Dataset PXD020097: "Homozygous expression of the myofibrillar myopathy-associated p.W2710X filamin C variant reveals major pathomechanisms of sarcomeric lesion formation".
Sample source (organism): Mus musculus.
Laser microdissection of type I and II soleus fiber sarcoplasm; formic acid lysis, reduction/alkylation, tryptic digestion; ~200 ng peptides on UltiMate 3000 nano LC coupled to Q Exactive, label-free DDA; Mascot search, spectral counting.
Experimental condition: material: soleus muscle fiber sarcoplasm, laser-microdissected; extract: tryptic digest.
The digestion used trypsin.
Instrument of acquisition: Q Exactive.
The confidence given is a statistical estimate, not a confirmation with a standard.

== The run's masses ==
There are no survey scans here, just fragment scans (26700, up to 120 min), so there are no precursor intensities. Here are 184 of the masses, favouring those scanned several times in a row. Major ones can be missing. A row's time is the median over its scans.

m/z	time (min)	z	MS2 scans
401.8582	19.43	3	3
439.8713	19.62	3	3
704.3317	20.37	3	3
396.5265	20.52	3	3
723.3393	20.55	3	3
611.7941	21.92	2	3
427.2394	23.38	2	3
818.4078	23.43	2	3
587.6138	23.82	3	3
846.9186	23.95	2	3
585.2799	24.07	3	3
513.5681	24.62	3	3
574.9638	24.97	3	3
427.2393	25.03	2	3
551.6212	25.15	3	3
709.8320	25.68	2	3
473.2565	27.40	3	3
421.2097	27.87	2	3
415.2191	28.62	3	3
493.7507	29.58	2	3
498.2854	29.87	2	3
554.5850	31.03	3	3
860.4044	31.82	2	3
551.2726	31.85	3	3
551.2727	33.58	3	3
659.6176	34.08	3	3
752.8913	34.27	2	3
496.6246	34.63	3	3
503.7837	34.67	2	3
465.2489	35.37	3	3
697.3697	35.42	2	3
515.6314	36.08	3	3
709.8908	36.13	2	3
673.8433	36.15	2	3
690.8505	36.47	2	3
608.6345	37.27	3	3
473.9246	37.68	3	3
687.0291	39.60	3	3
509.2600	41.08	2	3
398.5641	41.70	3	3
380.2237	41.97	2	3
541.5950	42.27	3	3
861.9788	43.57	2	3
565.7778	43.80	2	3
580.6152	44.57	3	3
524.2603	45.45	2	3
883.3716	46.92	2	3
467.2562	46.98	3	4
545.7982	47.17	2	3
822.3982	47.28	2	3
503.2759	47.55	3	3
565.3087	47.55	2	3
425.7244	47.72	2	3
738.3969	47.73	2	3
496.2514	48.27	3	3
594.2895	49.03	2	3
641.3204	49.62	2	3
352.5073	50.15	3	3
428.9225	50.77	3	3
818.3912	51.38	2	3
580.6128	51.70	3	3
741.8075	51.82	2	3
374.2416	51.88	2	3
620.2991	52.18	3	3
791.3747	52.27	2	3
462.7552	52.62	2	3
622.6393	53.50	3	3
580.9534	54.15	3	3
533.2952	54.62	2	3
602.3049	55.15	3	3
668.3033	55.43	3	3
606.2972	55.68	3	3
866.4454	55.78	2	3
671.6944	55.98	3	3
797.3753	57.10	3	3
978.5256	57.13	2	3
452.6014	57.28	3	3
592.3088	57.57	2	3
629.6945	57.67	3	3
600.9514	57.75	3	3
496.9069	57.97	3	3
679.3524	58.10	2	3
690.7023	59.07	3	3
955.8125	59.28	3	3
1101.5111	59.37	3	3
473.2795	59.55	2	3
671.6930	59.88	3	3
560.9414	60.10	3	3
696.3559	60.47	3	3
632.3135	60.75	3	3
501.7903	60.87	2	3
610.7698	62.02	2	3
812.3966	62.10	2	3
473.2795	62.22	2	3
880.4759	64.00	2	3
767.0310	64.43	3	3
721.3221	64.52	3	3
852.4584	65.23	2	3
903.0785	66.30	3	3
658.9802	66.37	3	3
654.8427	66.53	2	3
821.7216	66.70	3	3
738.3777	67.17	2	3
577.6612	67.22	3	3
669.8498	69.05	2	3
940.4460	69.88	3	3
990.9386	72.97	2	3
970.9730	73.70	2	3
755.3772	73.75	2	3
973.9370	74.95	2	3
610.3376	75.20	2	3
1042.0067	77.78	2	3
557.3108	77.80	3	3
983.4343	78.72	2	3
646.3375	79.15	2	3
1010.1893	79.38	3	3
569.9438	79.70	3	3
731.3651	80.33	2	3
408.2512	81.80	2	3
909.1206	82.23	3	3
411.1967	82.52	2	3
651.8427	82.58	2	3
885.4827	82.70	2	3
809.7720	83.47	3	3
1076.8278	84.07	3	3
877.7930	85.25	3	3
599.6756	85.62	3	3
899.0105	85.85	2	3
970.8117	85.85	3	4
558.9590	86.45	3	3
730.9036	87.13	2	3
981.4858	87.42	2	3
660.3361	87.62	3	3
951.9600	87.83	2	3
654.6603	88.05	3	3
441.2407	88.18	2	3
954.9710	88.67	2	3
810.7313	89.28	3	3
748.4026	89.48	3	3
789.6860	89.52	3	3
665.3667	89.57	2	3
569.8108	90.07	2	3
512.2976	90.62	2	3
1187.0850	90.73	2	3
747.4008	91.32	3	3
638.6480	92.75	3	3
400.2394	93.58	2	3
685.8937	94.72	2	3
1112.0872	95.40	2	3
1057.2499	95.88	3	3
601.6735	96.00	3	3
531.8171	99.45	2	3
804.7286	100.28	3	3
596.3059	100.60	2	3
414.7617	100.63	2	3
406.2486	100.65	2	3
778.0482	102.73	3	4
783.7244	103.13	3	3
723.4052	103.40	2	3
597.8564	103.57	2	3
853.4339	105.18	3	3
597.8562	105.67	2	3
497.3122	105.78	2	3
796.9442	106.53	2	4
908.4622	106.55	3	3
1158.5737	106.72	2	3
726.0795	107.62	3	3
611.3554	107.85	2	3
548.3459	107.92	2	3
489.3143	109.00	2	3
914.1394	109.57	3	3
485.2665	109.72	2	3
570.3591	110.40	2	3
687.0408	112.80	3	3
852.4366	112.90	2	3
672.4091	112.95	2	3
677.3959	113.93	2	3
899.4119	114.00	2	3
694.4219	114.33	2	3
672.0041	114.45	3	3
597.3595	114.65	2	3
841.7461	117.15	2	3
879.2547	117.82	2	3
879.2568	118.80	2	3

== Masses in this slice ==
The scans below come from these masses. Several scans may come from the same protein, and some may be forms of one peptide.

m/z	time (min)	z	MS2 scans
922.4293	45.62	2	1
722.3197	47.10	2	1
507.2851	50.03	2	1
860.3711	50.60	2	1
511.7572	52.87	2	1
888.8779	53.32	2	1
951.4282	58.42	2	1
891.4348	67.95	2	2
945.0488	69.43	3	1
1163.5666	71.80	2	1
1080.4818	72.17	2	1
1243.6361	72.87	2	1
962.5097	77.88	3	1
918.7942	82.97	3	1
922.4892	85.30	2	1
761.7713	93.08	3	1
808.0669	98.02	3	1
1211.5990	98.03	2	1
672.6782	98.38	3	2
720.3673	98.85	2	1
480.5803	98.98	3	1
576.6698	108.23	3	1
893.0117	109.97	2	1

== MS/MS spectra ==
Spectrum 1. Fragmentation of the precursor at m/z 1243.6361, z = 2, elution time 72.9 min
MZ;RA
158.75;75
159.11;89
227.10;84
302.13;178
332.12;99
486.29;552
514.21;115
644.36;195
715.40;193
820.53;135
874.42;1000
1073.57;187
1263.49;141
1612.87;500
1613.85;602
Ranking:
  SVDVTEKDPVTLEC[Carbamidomethyl]VVAGTPELK: fairly confident
Peaks accounted for: 486.29 is y4; 644.36 is y6; 715.40 is y7; 1073.57 is y10; 1612.87 is y15; 302.13 is b3; 874.42 is b8; 159.11 is a2; 227.10 is int(PE)

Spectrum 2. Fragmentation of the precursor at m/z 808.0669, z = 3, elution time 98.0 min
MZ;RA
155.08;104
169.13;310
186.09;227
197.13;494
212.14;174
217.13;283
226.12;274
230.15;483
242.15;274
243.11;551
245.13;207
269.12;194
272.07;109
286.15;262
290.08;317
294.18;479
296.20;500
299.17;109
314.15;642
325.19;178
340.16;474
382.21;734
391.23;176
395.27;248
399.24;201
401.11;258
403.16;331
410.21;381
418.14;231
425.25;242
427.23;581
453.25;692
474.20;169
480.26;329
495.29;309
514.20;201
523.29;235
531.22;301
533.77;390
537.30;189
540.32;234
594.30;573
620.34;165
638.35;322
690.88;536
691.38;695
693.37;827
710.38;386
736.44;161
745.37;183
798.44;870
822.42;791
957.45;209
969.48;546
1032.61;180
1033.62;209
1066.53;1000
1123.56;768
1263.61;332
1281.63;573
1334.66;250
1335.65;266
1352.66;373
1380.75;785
Ranking:
  GANALLQC[Carbamidomethyl]EIAGTGPFEVNWFK: confident
Peaks accounted for: 294.18 is y2; 480.26 is y3; 594.30 is y4; 693.37 is y5; 822.42 is y6; 969.48 is y7; 1066.53 is y8; 533.77 is y8(2+); 1123.56 is y9; 1281.63 is y11; 1352.66 is y12; 243.11 is b3; 314.15 is b4; 427.23 is b5; 540.32 is b6; 957.45 is b9; 1263.61 is y11-H2O; 1334.66 is y12-H2O; 410.21 is b5-NH3; 523.29 is b6-NH3; 286.15 is a4; 399.24 is a5; 155.08 is int(GP); 186.09 is int(AN); 217.13 is int(PF-CO); 242.15 is int(LQ); 245.13 is int(PF); 272.07 is int(C[Carbamidomethyl]E-H2O); 290.08 is int(C[Carbamidomethyl]E); 299.17 is int(NAL); 403.16 is int(C[Carbamidomethyl]EI); 418.14 is int(QC[Carbamidomethyl]E); 474.20 is int(C[Carbamidomethyl]EIA); 531.22 is int(LQC[Carbamidomethyl]E); 1335.65 is y12-H2O M+1

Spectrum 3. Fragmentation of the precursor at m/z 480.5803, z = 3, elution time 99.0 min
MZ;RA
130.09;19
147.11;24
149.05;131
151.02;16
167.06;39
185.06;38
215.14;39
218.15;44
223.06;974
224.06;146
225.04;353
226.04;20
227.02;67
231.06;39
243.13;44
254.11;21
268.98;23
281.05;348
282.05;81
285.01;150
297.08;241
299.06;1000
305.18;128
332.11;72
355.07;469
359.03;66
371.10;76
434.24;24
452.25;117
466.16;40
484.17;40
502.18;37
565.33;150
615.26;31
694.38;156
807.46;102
Ranking:
  DDTSTILELFSAK: confident
Peaks accounted for: 147.11 is y1; 218.15 is y2; 305.18 is y3; 452.25 is y4; 565.33 is y5; 694.38 is y6; 807.46 is y7; 231.06 is b2; 332.11 is b3; 130.09 is y1-NH3; 434.24 is y4-H2O; 502.18 is b5-H2O; 615.26 is b6-H2O

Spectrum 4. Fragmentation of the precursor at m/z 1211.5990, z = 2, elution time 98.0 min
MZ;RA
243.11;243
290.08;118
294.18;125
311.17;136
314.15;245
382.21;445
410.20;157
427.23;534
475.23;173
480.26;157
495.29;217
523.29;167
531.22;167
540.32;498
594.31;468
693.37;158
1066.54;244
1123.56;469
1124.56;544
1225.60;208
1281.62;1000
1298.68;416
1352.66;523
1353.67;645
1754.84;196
Same neutral mass as scan 2, in a different charge state and at about the same time. Recurring here: that scan's y2, y3, y4, y5, y8, y9, y11 and y12.
Ranking:
  GANALLQC[Carbamidomethyl]EIAGTGPFEVNWFK: confident
Peaks accounted for: 294.18 is y2; 480.26 is y3; 594.31 is y4; 693.37 is y5; 1066.54 is y8; 1123.56 is y9; 1281.62 is y11; 1352.66 is y12; 1754.84 is y15; 243.11 is b3; 314.15 is b4; 427.23 is b5; 540.32 is b6; 410.20 is b5-NH3; 523.29 is b6-NH3; 290.08 is int(C[Carbamidomethyl]E); 531.22 is int(LQC[Carbamidomethyl]E); 1124.56 is y9 M+1; 1353.67 is y12 M+1

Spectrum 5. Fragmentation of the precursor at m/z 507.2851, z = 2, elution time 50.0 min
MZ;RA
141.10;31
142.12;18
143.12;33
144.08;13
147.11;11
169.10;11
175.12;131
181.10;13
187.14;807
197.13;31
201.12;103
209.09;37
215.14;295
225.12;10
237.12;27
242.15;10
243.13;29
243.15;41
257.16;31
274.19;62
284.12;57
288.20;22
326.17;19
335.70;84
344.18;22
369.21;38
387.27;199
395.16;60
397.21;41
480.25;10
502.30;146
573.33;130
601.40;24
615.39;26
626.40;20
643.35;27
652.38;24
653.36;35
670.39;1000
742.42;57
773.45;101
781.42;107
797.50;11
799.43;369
Ranking:
  TLEPADIVR: confident
Peaks accounted for: 175.12 is y1; 274.19 is y2; 387.27 is y3; 502.30 is y4; 573.33 is y5; 670.39 is y6; 335.70 is y6(2+); 799.43 is y7; 215.14 is b2; 344.18 is b3; 257.16 is y2-NH3; 652.38 is y6-H2O; 653.36 is y6-NH3; 781.42 is y7-H2O; 197.13 is b2-H2O; 326.17 is b3-H2O; 187.14 is a2; 141.10 is int(PA-CO); 169.10 is int(PA); 225.12 is int(LE-H2O); 243.13 is int(LE); 284.12 is int(PAD); 397.21 is int(PADI)

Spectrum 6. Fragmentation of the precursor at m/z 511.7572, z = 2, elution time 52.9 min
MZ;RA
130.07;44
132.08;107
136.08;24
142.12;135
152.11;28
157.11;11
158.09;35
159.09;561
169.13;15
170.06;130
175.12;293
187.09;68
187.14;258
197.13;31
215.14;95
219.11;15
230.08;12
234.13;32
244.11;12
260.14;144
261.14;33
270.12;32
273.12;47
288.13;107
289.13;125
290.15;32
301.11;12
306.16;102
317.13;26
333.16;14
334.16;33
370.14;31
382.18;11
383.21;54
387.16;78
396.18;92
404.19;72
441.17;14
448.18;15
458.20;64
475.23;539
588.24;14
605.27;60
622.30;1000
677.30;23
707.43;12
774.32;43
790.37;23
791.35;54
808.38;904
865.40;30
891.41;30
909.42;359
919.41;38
Ranking:
  ITWFANDR: confident
Peaks accounted for: 175.12 is y1; 290.15 is y2; 404.19 is y3; 475.23 is y4; 622.30 is y5; 808.38 is y6; 909.42 is y7; 215.14 is b2; 157.11 is y1-H2O; 158.09 is y1-NH3; 273.12 is y2-NH3; 387.16 is y3-NH3; 458.20 is y4-NH3; 605.27 is y5-NH3; 790.37 is y6-H2O; 791.35 is y6-NH3; 396.18 is y6-NH3(2+); 891.41 is y7-H2O; 197.13 is b2-H2O; 383.21 is b3-H2O; 187.14 is a2; 219.11 is int(FA); 230.08 is int(ND); 260.14 is int(TW-CO); 270.12 is int(TW-H2O); 288.13 is int(TW); 301.11 is int(AND); 306.16 is int(WF-CO); 333.16 is int(FAN); 334.16 is int(WF); 448.18 is int(FAND); 159.09 is imm(W)

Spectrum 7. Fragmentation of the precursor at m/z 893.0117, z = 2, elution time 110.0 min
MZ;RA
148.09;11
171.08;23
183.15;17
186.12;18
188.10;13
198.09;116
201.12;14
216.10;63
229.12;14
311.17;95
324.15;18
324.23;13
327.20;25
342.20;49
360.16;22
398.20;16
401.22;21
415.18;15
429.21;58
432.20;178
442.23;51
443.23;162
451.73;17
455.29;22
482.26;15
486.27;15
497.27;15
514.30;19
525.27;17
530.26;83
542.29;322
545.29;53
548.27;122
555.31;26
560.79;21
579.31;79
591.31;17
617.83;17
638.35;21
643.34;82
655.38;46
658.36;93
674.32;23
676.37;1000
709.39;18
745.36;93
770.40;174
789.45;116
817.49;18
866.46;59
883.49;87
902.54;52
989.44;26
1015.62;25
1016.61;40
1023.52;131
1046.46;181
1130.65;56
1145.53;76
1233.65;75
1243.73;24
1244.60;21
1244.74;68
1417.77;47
Ranking:
  [Carbamidomethyl]-ASINVLDLIIPPSFTK: leaning
Peaks accounted for: 482.26 is y4; 579.31 is y5; 676.37 is y6; 789.45 is y7; 902.54 is y8; 1015.62 is y9; 1130.65 is y10; 1243.73 is y11; 216.10 is b2; 443.23 is b4; 542.29 is b5; 655.38 is b6; 770.40 is b7; 883.49 is b8; 658.36 is y6-H2O; 198.09 is b2-H2O; 311.17 is b3-H2O; 525.27 is b5-NH3; 638.35 is b6-NH3; 866.46 is b8-NH3; 188.10 is a2; 514.30 is a5; 201.12 is int(SI); 229.12 is int(LD); 324.23 is int(IIP); 327.20 is int(INV); 342.20 is int(LDL); 429.21 is int(PPSF); 442.23 is int(NVLD); 455.29 is int(LDLI); 530.26 is int(PPSFT)

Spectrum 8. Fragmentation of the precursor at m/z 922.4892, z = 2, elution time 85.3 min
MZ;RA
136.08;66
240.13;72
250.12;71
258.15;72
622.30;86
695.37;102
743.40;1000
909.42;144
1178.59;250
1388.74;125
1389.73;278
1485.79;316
Ranking:
  VTGTPPIK[Formyl]ITWFANDR: tentative
Peaks accounted for: 622.30 is y5; 909.42 is y7; 1178.59 is y9; 1388.74 is y11; 1485.79 is y12; 743.40 is y12(2+); 258.15 is b3; 240.13 is b3-H2O

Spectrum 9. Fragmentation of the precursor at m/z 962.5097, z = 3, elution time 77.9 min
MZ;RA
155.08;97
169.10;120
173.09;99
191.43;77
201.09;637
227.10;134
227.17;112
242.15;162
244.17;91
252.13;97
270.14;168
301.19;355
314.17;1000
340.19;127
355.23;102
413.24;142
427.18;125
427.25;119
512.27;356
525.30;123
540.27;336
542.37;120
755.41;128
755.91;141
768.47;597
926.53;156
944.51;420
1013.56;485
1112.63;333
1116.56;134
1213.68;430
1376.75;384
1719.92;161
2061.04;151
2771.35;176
Ranking:
  AELIQVTAGDPATLEYTVSGTPELKPK[Carbamidomethyl]: doubtful
  AELIQVTAGDPATLEYTVSGTPELK[Carbamidomethyl]PK: doubtful
The site of the modification is ambiguous.
Fragments explained for the first candidate: 301.19 is y2; 542.37 is y4; 768.47 is y6; 926.53 is y8; 1013.56 is y9; 1112.63 is y10; 1213.68 is y11; 1376.75 is y12; 1719.92 is y15; 944.51 is y17(2+); 201.09 is b2; 314.17 is b3; 427.25 is b4; 173.09 is a2; 169.10 is int(PA); 227.10 is int(PE); 227.17 is int(LI); 242.15 is int(IQ); 252.13 is int(PAT-H2O); 270.14 is int(PAT); 340.19 is int(PEL); 355.23 is int(LIQ); 512.27 is int(PATLE)

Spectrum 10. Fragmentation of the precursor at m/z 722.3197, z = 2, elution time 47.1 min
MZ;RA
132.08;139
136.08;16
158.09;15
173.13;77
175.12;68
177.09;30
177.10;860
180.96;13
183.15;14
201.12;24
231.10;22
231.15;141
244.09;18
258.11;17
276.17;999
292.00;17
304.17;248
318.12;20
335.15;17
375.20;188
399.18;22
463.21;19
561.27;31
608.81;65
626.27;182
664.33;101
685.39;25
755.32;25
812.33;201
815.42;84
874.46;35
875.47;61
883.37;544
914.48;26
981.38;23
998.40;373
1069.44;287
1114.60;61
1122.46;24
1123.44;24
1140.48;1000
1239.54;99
Ranking:
  [Carbamidomethyl]-FVAADAGEYQC[Carbamidomethyl]R: fairly confident
Peaks accounted for: 175.12 is y1; 335.15 is y2; 463.21 is y3; 626.27 is y4; 755.32 is y5; 812.33 is y6; 883.37 is y7; 998.40 is y8; 1069.44 is y9; 1140.48 is y10; 1239.54 is y11; 304.17 is b2; 375.20 is b3; 561.27 is b5; 158.09 is y1-NH3; 318.12 is y2-NH3; 981.38 is y8-NH3; 1122.46 is y10-H2O; 1123.44 is y10-NH3; 177.10 is a1; 276.17 is a2; 244.09 is int(DAG); 258.11 is int(AAD); 136.08 is imm(Y)

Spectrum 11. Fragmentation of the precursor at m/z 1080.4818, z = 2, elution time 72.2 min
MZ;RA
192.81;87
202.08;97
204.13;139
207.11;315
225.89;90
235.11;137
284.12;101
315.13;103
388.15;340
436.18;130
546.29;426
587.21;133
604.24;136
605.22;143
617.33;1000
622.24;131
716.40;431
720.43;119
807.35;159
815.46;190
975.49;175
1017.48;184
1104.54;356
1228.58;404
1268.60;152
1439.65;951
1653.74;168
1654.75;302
Ranking:
  SFNSADVGDYEC[Carbamidomethyl]VVANEVGK: confident
Peaks accounted for: 204.13 is y2; 546.29 is y5; 617.33 is y6; 716.40 is y7; 815.46 is y8; 975.49 is y9; 1104.54 is y10; 1439.65 is y13; 1653.74 is y15; 235.11 is b2; 436.18 is b4; 622.24 is b6; 604.24 is b6-H2O; 605.22 is b6-NH3; 207.11 is a2; 202.08 is int(NS); 315.13 is int(ANE); 388.15 is int(NSAD); 1654.75 is y15 M+1

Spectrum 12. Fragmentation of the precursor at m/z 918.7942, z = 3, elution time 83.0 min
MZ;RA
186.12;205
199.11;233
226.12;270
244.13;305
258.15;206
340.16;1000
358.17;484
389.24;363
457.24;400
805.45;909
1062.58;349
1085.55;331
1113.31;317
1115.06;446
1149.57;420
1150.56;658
Ranking:
  [Carbamidomethyl]-VSNVAGSVEC[Carbamidomethyl]SADLFVKEPATFIEK: tentative
Peaks accounted for: 389.24 is y3; 805.45 is y7; 1062.58 is y9; 1085.55 is y19(2+); 1149.57 is y21(2+); 244.13 is b2; 358.17 is b3; 457.24 is b4; 258.15 is y2-H2O; 226.12 is b2-H2O; 340.16 is b3-H2O

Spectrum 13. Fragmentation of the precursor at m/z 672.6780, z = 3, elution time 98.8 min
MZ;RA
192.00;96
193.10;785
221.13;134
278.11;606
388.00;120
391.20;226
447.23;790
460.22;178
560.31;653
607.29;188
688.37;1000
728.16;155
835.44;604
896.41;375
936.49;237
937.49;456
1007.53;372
Ranking:
  [Carbamidomethyl]-YGISFVDGLATFQISNAR: leaning
Peaks accounted for: 447.23 is y4; 560.31 is y5; 688.37 is y6; 835.44 is y7; 936.49 is y8; 1007.53 is y9; 278.11 is b2; 391.20 is b3; 896.41 is b8; 460.22 is b4-H2O; 607.29 is b5-H2O; 193.10 is a1

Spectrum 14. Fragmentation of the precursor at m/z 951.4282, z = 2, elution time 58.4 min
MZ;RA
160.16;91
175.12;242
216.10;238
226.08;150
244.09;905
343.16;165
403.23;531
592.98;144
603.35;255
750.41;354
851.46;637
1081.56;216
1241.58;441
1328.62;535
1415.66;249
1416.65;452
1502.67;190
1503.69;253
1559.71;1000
Ranking:
  NEVGSSSC[Carbamidomethyl]ETTFTVLDR: confident
Peaks accounted for: 175.12 is y1; 403.23 is y3; 603.35 is y5; 750.41 is y6; 851.46 is y7; 1081.56 is y9; 1241.58 is y10; 1328.62 is y11; 1415.66 is y12; 1502.67 is y13; 1559.71 is y14; 244.09 is b2; 343.16 is b3; 226.08 is b2-H2O; 216.10 is a2

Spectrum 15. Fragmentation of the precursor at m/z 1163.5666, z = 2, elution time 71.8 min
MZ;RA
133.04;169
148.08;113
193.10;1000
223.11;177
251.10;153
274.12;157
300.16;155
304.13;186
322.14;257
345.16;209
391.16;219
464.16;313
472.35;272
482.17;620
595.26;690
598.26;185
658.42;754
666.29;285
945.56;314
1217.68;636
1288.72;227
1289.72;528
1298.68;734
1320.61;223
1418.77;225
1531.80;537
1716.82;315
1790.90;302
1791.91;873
Ranking:
  [Carbamidomethyl]-YTC[Carbamidomethyl]LAENEAGSQTSVGELIVK: leaning
Peaks accounted for: 472.35 is y4; 658.42 is y6; 945.56 is y9; 1217.68 is y12; 1288.72 is y13; 1531.80 is y15; 322.14 is b2; 482.17 is b3; 595.26 is b4; 666.29 is b5; 304.13 is b2-H2O; 464.16 is b3-H2O; 193.10 is a1; 274.12 is int(C[Carbamidomethyl]L); 300.16 is int(GEL); 345.16 is int(C[Carbamidomethyl]LA); 133.04 is imm(C(cam))

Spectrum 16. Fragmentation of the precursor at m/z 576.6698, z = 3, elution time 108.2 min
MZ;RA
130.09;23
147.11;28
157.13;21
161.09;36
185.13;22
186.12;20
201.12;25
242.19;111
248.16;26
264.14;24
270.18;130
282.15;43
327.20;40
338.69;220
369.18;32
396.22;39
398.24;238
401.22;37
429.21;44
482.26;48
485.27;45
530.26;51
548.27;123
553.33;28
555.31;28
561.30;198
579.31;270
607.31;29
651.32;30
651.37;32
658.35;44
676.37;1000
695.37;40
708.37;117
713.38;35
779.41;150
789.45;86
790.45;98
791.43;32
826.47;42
Ranking:
  ASINVLDLIIPPSFTK: confident
Peaks accounted for: 147.11 is y1; 248.16 is y2; 482.26 is y4; 579.31 is y5; 676.37 is y6; 338.69 is y6(2+); 789.45 is y7; 485.27 is b5; 713.38 is b7; 826.47 is b8; 130.09 is y1-NH3; 561.30 is y5-H2O; 658.35 is y6-H2O; 369.18 is b4-NH3; 695.37 is b7-H2O; 201.12 is int(SI); 264.14 is int(PPS-H2O); 282.15 is int(PPS); 327.20 is int(INV); 429.21 is int(PPSF); 530.26 is int(PPSFT)

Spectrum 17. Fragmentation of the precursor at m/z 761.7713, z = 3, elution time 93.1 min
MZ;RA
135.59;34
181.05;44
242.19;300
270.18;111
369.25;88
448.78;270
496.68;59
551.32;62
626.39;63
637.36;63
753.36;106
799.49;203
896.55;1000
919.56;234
Ranking:
  [Carbamidomethyl]-VIVKEPPVFSSFPPIVETLK: doubtful
Peaks accounted for: 799.49 is y7; 896.55 is y8; 448.78 is y8(2+); 270.18 is b2; 369.25 is b3; 626.39 is b5; 919.56 is b8; 242.19 is a2; 637.36 is int(PPIVET)

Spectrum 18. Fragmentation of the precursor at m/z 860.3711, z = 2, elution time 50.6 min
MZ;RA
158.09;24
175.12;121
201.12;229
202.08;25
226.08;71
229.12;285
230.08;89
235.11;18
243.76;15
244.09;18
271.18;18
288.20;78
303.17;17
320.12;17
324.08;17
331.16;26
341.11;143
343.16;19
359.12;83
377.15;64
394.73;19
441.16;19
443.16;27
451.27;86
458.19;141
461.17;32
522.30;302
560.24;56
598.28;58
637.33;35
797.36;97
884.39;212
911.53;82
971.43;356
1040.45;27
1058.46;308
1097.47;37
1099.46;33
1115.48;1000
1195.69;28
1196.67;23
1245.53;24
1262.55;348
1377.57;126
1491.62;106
Ranking:
  VENDFGSSSC[Carbamidomethyl]DAYLR: confident
Peaks accounted for: 175.12 is y1; 288.20 is y2; 451.27 is y3; 522.30 is y4; 637.33 is y5; 797.36 is y6; 884.39 is y7; 971.43 is y8; 1058.46 is y9; 1115.48 is y10; 1262.55 is y11; 1377.57 is y12; 1491.62 is y13; 229.12 is b2; 343.16 is b3; 458.19 is b4; 158.09 is y1-NH3; 271.18 is y2-NH3; 1040.45 is y9-H2O; 1097.47 is y10-H2O; 1245.53 is y11-NH3; 441.16 is b4-NH3; 201.12 is a2; 202.08 is int(ND-CO); 226.08 is int(EN-H2O); 230.08 is int(ND); 235.11 is int(AY); 244.09 is int(EN); 320.12 is int(DFG); 341.11 is int(END-H2O); 359.12 is int(END); 377.15 is int(NDF)

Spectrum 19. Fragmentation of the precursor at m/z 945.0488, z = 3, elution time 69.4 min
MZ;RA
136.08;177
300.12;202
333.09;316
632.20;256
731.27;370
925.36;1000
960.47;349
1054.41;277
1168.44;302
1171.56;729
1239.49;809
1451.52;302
Ranking:
  [Carbamidomethyl]-C[Carbamidomethyl]DPSDVGEYQC[Carbamidomethyl]IIANEGGSC[Carbamidomethyl]AC[Carbamidomethyl]SAR: tentative
Peaks accounted for: 925.36 is y9; 1054.41 is y10; 1168.44 is y11; 1239.49 is y12; 333.09 is b2; 632.20 is b5; 731.27 is b6; 300.12 is int(DPS); 136.08 is imm(Y)

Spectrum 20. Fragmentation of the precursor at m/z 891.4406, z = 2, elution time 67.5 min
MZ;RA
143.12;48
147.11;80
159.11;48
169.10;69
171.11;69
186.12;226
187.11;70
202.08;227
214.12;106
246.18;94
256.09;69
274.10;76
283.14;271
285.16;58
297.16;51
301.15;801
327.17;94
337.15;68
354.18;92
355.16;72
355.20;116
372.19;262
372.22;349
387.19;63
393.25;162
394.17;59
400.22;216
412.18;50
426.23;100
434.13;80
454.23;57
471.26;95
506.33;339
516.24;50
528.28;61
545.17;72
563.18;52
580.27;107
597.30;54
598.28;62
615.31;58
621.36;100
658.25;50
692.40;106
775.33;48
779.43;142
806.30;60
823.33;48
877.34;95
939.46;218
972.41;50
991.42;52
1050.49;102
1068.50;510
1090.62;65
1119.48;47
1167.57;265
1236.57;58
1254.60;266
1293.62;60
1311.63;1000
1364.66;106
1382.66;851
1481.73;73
Ranking:
  VSNVAGSVEC[Carbamidomethyl]SADLFVK: confident
Peaks accounted for: 147.11 is y1; 246.18 is y2; 393.25 is y3; 506.33 is y4; 621.36 is y5; 692.40 is y6; 779.43 is y7; 939.46 is y8; 1068.50 is y9; 1167.57 is y10; 1254.60 is y11; 1311.63 is y12; 1382.66 is y13; 1481.73 is y14; 187.11 is b2; 301.15 is b3; 400.22 is b4; 471.26 is b5; 528.28 is b6; 615.31 is b7; 1050.49 is y9-H2O; 1293.62 is y12-H2O; 1364.66 is y13-H2O; 169.10 is b2-H2O; 283.14 is b3-H2O; 454.23 is b5-NH3; 597.30 is b7-H2O; 598.28 is b7-NH3; 159.11 is a2; 372.22 is a4; 143.12 is int(VA-CO); 171.11 is int(VA); 186.12 is int(NV-CO); 202.08 is int(SN); 214.12 is int(NV); 256.09 is int(SAD-H2O); 274.10 is int(SAD); 285.16 is int(NVA); 372.19 is int(SNVA); 387.19 is int(SADL); 434.13 is int(C[Carbamidomethyl]SAD)

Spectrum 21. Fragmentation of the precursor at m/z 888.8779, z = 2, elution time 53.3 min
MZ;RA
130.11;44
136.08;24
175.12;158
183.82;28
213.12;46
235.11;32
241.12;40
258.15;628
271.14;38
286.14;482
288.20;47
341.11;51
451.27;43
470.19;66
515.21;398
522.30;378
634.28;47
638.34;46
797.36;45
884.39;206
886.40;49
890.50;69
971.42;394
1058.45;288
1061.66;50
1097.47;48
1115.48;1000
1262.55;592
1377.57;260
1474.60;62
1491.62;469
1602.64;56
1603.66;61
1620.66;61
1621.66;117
Compared with scan 18, the neutral mass is about 57.01 Da heavier. Shared peaks include scan 18's y6, y7, y8, y9, y10, y11, y12 and y13. Moved by the same mass: scan 18's b2 to 286.14, b4 to 515.21.
Ranking:
  [Carbamidomethyl]-VENDFGSSSC[Carbamidomethyl]DAYLR: leaning
  VE[Carbamidomethyl]NDFGSSSC[Carbamidomethyl]DAYLR: doubtful
The site of the modification is ambiguous.
Fragments explained for the first candidate: 175.12 is y1; 288.20 is y2; 451.27 is y3; 522.30 is y4; 797.36 is y6; 884.39 is y7; 971.42 is y8; 1058.45 is y9; 1115.48 is y10; 1262.55 is y11; 1377.57 is y12; 1491.62 is y13; 1620.66 is y14; 286.14 is b2; 515.21 is b4; 1602.64 is b14; 1097.47 is y10-H2O; 1474.60 is y13-NH3; 258.15 is a2; 235.11 is int(AY); 136.08 is imm(Y); 1621.66 is y14 M+1

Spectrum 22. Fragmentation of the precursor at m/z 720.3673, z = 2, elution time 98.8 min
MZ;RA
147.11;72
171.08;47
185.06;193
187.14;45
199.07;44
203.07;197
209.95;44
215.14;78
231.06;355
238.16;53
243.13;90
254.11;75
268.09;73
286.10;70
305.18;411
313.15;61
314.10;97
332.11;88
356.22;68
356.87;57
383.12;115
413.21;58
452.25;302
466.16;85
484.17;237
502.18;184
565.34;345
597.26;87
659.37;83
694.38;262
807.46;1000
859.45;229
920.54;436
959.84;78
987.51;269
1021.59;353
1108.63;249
Same neutral mass as scan 3, in a different charge state and at about the same time. The peaks in common include scan 3's b2, b3, y1, y3, y4, y5, y6 and y7.
Ranking:
  DDTSTILELFSAK: confident
Peaks accounted for: 147.11 is y1; 305.18 is y3; 452.25 is y4; 565.34 is y5; 694.38 is y6; 807.46 is y7; 920.54 is y8; 1021.59 is y9; 1108.63 is y10; 231.06 is b2; 332.11 is b3; 314.10 is b3-H2O; 502.18 is b5-H2O; 203.07 is a2; 187.14 is int(TI-CO); 215.14 is int(TI); 243.13 is int(LE); 356.22 is int(ILE)

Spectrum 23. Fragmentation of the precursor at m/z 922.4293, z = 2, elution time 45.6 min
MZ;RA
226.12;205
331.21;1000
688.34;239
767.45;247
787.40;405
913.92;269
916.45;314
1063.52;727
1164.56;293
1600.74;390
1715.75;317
Ranking:
  KDSGEYTFEVQNDVGR: confident
Peaks accounted for: 331.21 is y3; 688.34 is y6; 787.40 is y7; 916.45 is y8; 1063.52 is y9; 1164.56 is y10; 1600.74 is y14; 1715.75 is y15; 226.12 is b2-H2O; 913.92 is precursor-NH3(2+)

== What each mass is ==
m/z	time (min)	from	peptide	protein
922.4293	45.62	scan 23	KDSGEYTFEVQNDVGR	Ttn
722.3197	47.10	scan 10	[Carbamidomethyl]-FVAADAGEYQC[Carbamidomethyl]R	Ttn
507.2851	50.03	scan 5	TLEPADIVR	Ttn
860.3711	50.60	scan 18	VENDFGSSSC[Carbamidomethyl]DAYLR	Ttn
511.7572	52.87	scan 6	ITWFANDR	Ttn
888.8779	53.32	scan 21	[Carbamidomethyl]-VENDFGSSSC[Carbamidomethyl]DAYLR (uncertain)	Ttn, if the peptide is right
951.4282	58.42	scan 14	NEVGSSSC[Carbamidomethyl]ETTFTVLDR	Ttn
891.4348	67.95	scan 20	VSNVAGSVEC[Carbamidomethyl]SADLFVK	Ttn
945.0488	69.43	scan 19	[Carbamidomethyl]-C[Carbamidomethyl]DPSDVGEYQC[Carbamidomethyl]IIANEGGSC[Carbamidomethyl]AC[Carbamidomethyl]SAR (only a guess)	Ttn, if the peptide is right
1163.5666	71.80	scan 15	[Carbamidomethyl]-YTC[Carbamidomethyl]LAENEAGSQTSVGELIVK (uncertain)	Ttn, if the peptide is right
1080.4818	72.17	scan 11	SFNSADVGDYEC[Carbamidomethyl]VVANEVGK	Ttn
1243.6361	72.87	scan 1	SVDVTEKDPVTLEC[Carbamidomethyl]VVAGTPELK	Ttn
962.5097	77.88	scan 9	AELIQVTAGDPATLEYTVSGTPELKPK[Carbamidomethyl] (only a guess)	Ttn, if the peptide is right
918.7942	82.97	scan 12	[Carbamidomethyl]-VSNVAGSVEC[Carbamidomethyl]SADLFVKEPATFIEK (only a guess)	Ttn, if the peptide is right
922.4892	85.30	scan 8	VTGTPPIK[Formyl]ITWFANDR (only a guess)	Ttn, if the peptide is right
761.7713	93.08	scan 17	[Carbamidomethyl]-VIVKEPPVFSSFPPIVETLK (only a guess)	Ttn, if the peptide is right
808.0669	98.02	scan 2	GANALLQC[Carbamidomethyl]EIAGTGPFEVNWFK	Ttn
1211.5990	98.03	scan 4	GANALLQC[Carbamidomethyl]EIAGTGPFEVNWFK	Ttn
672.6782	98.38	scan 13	[Carbamidomethyl]-YGISFVDGLATFQISNAR (uncertain)	Ttn, if the peptide is right
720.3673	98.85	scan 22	DDTSTILELFSAK	Ttn
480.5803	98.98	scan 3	DDTSTILELFSAK	Ttn
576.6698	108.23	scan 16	ASINVLDLIIPPSFTK	Ttn
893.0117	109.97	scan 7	[Carbamidomethyl]-ASINVLDLIIPPSFTK (uncertain)	Ttn, if the peptide is right

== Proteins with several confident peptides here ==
- Scans 1, 2, 3, 4, 5, 6, 10, 11, 14, 16, 18, 20, 22 and 23: 12 peptides of Titin (Ttn, A2ASS6). These scans cover residues 4724-4754, 4780-4799, 4981-4997, 5168-5184, 5219-5226, 5343-5354, 5532-5547, 5552-5567, 5707-5719, 6037-6059 and 6103-6117 of its 35213 residues. Scans 7, 8, 9, 12, 13, 15, 17, 19 and 21 may belong here too.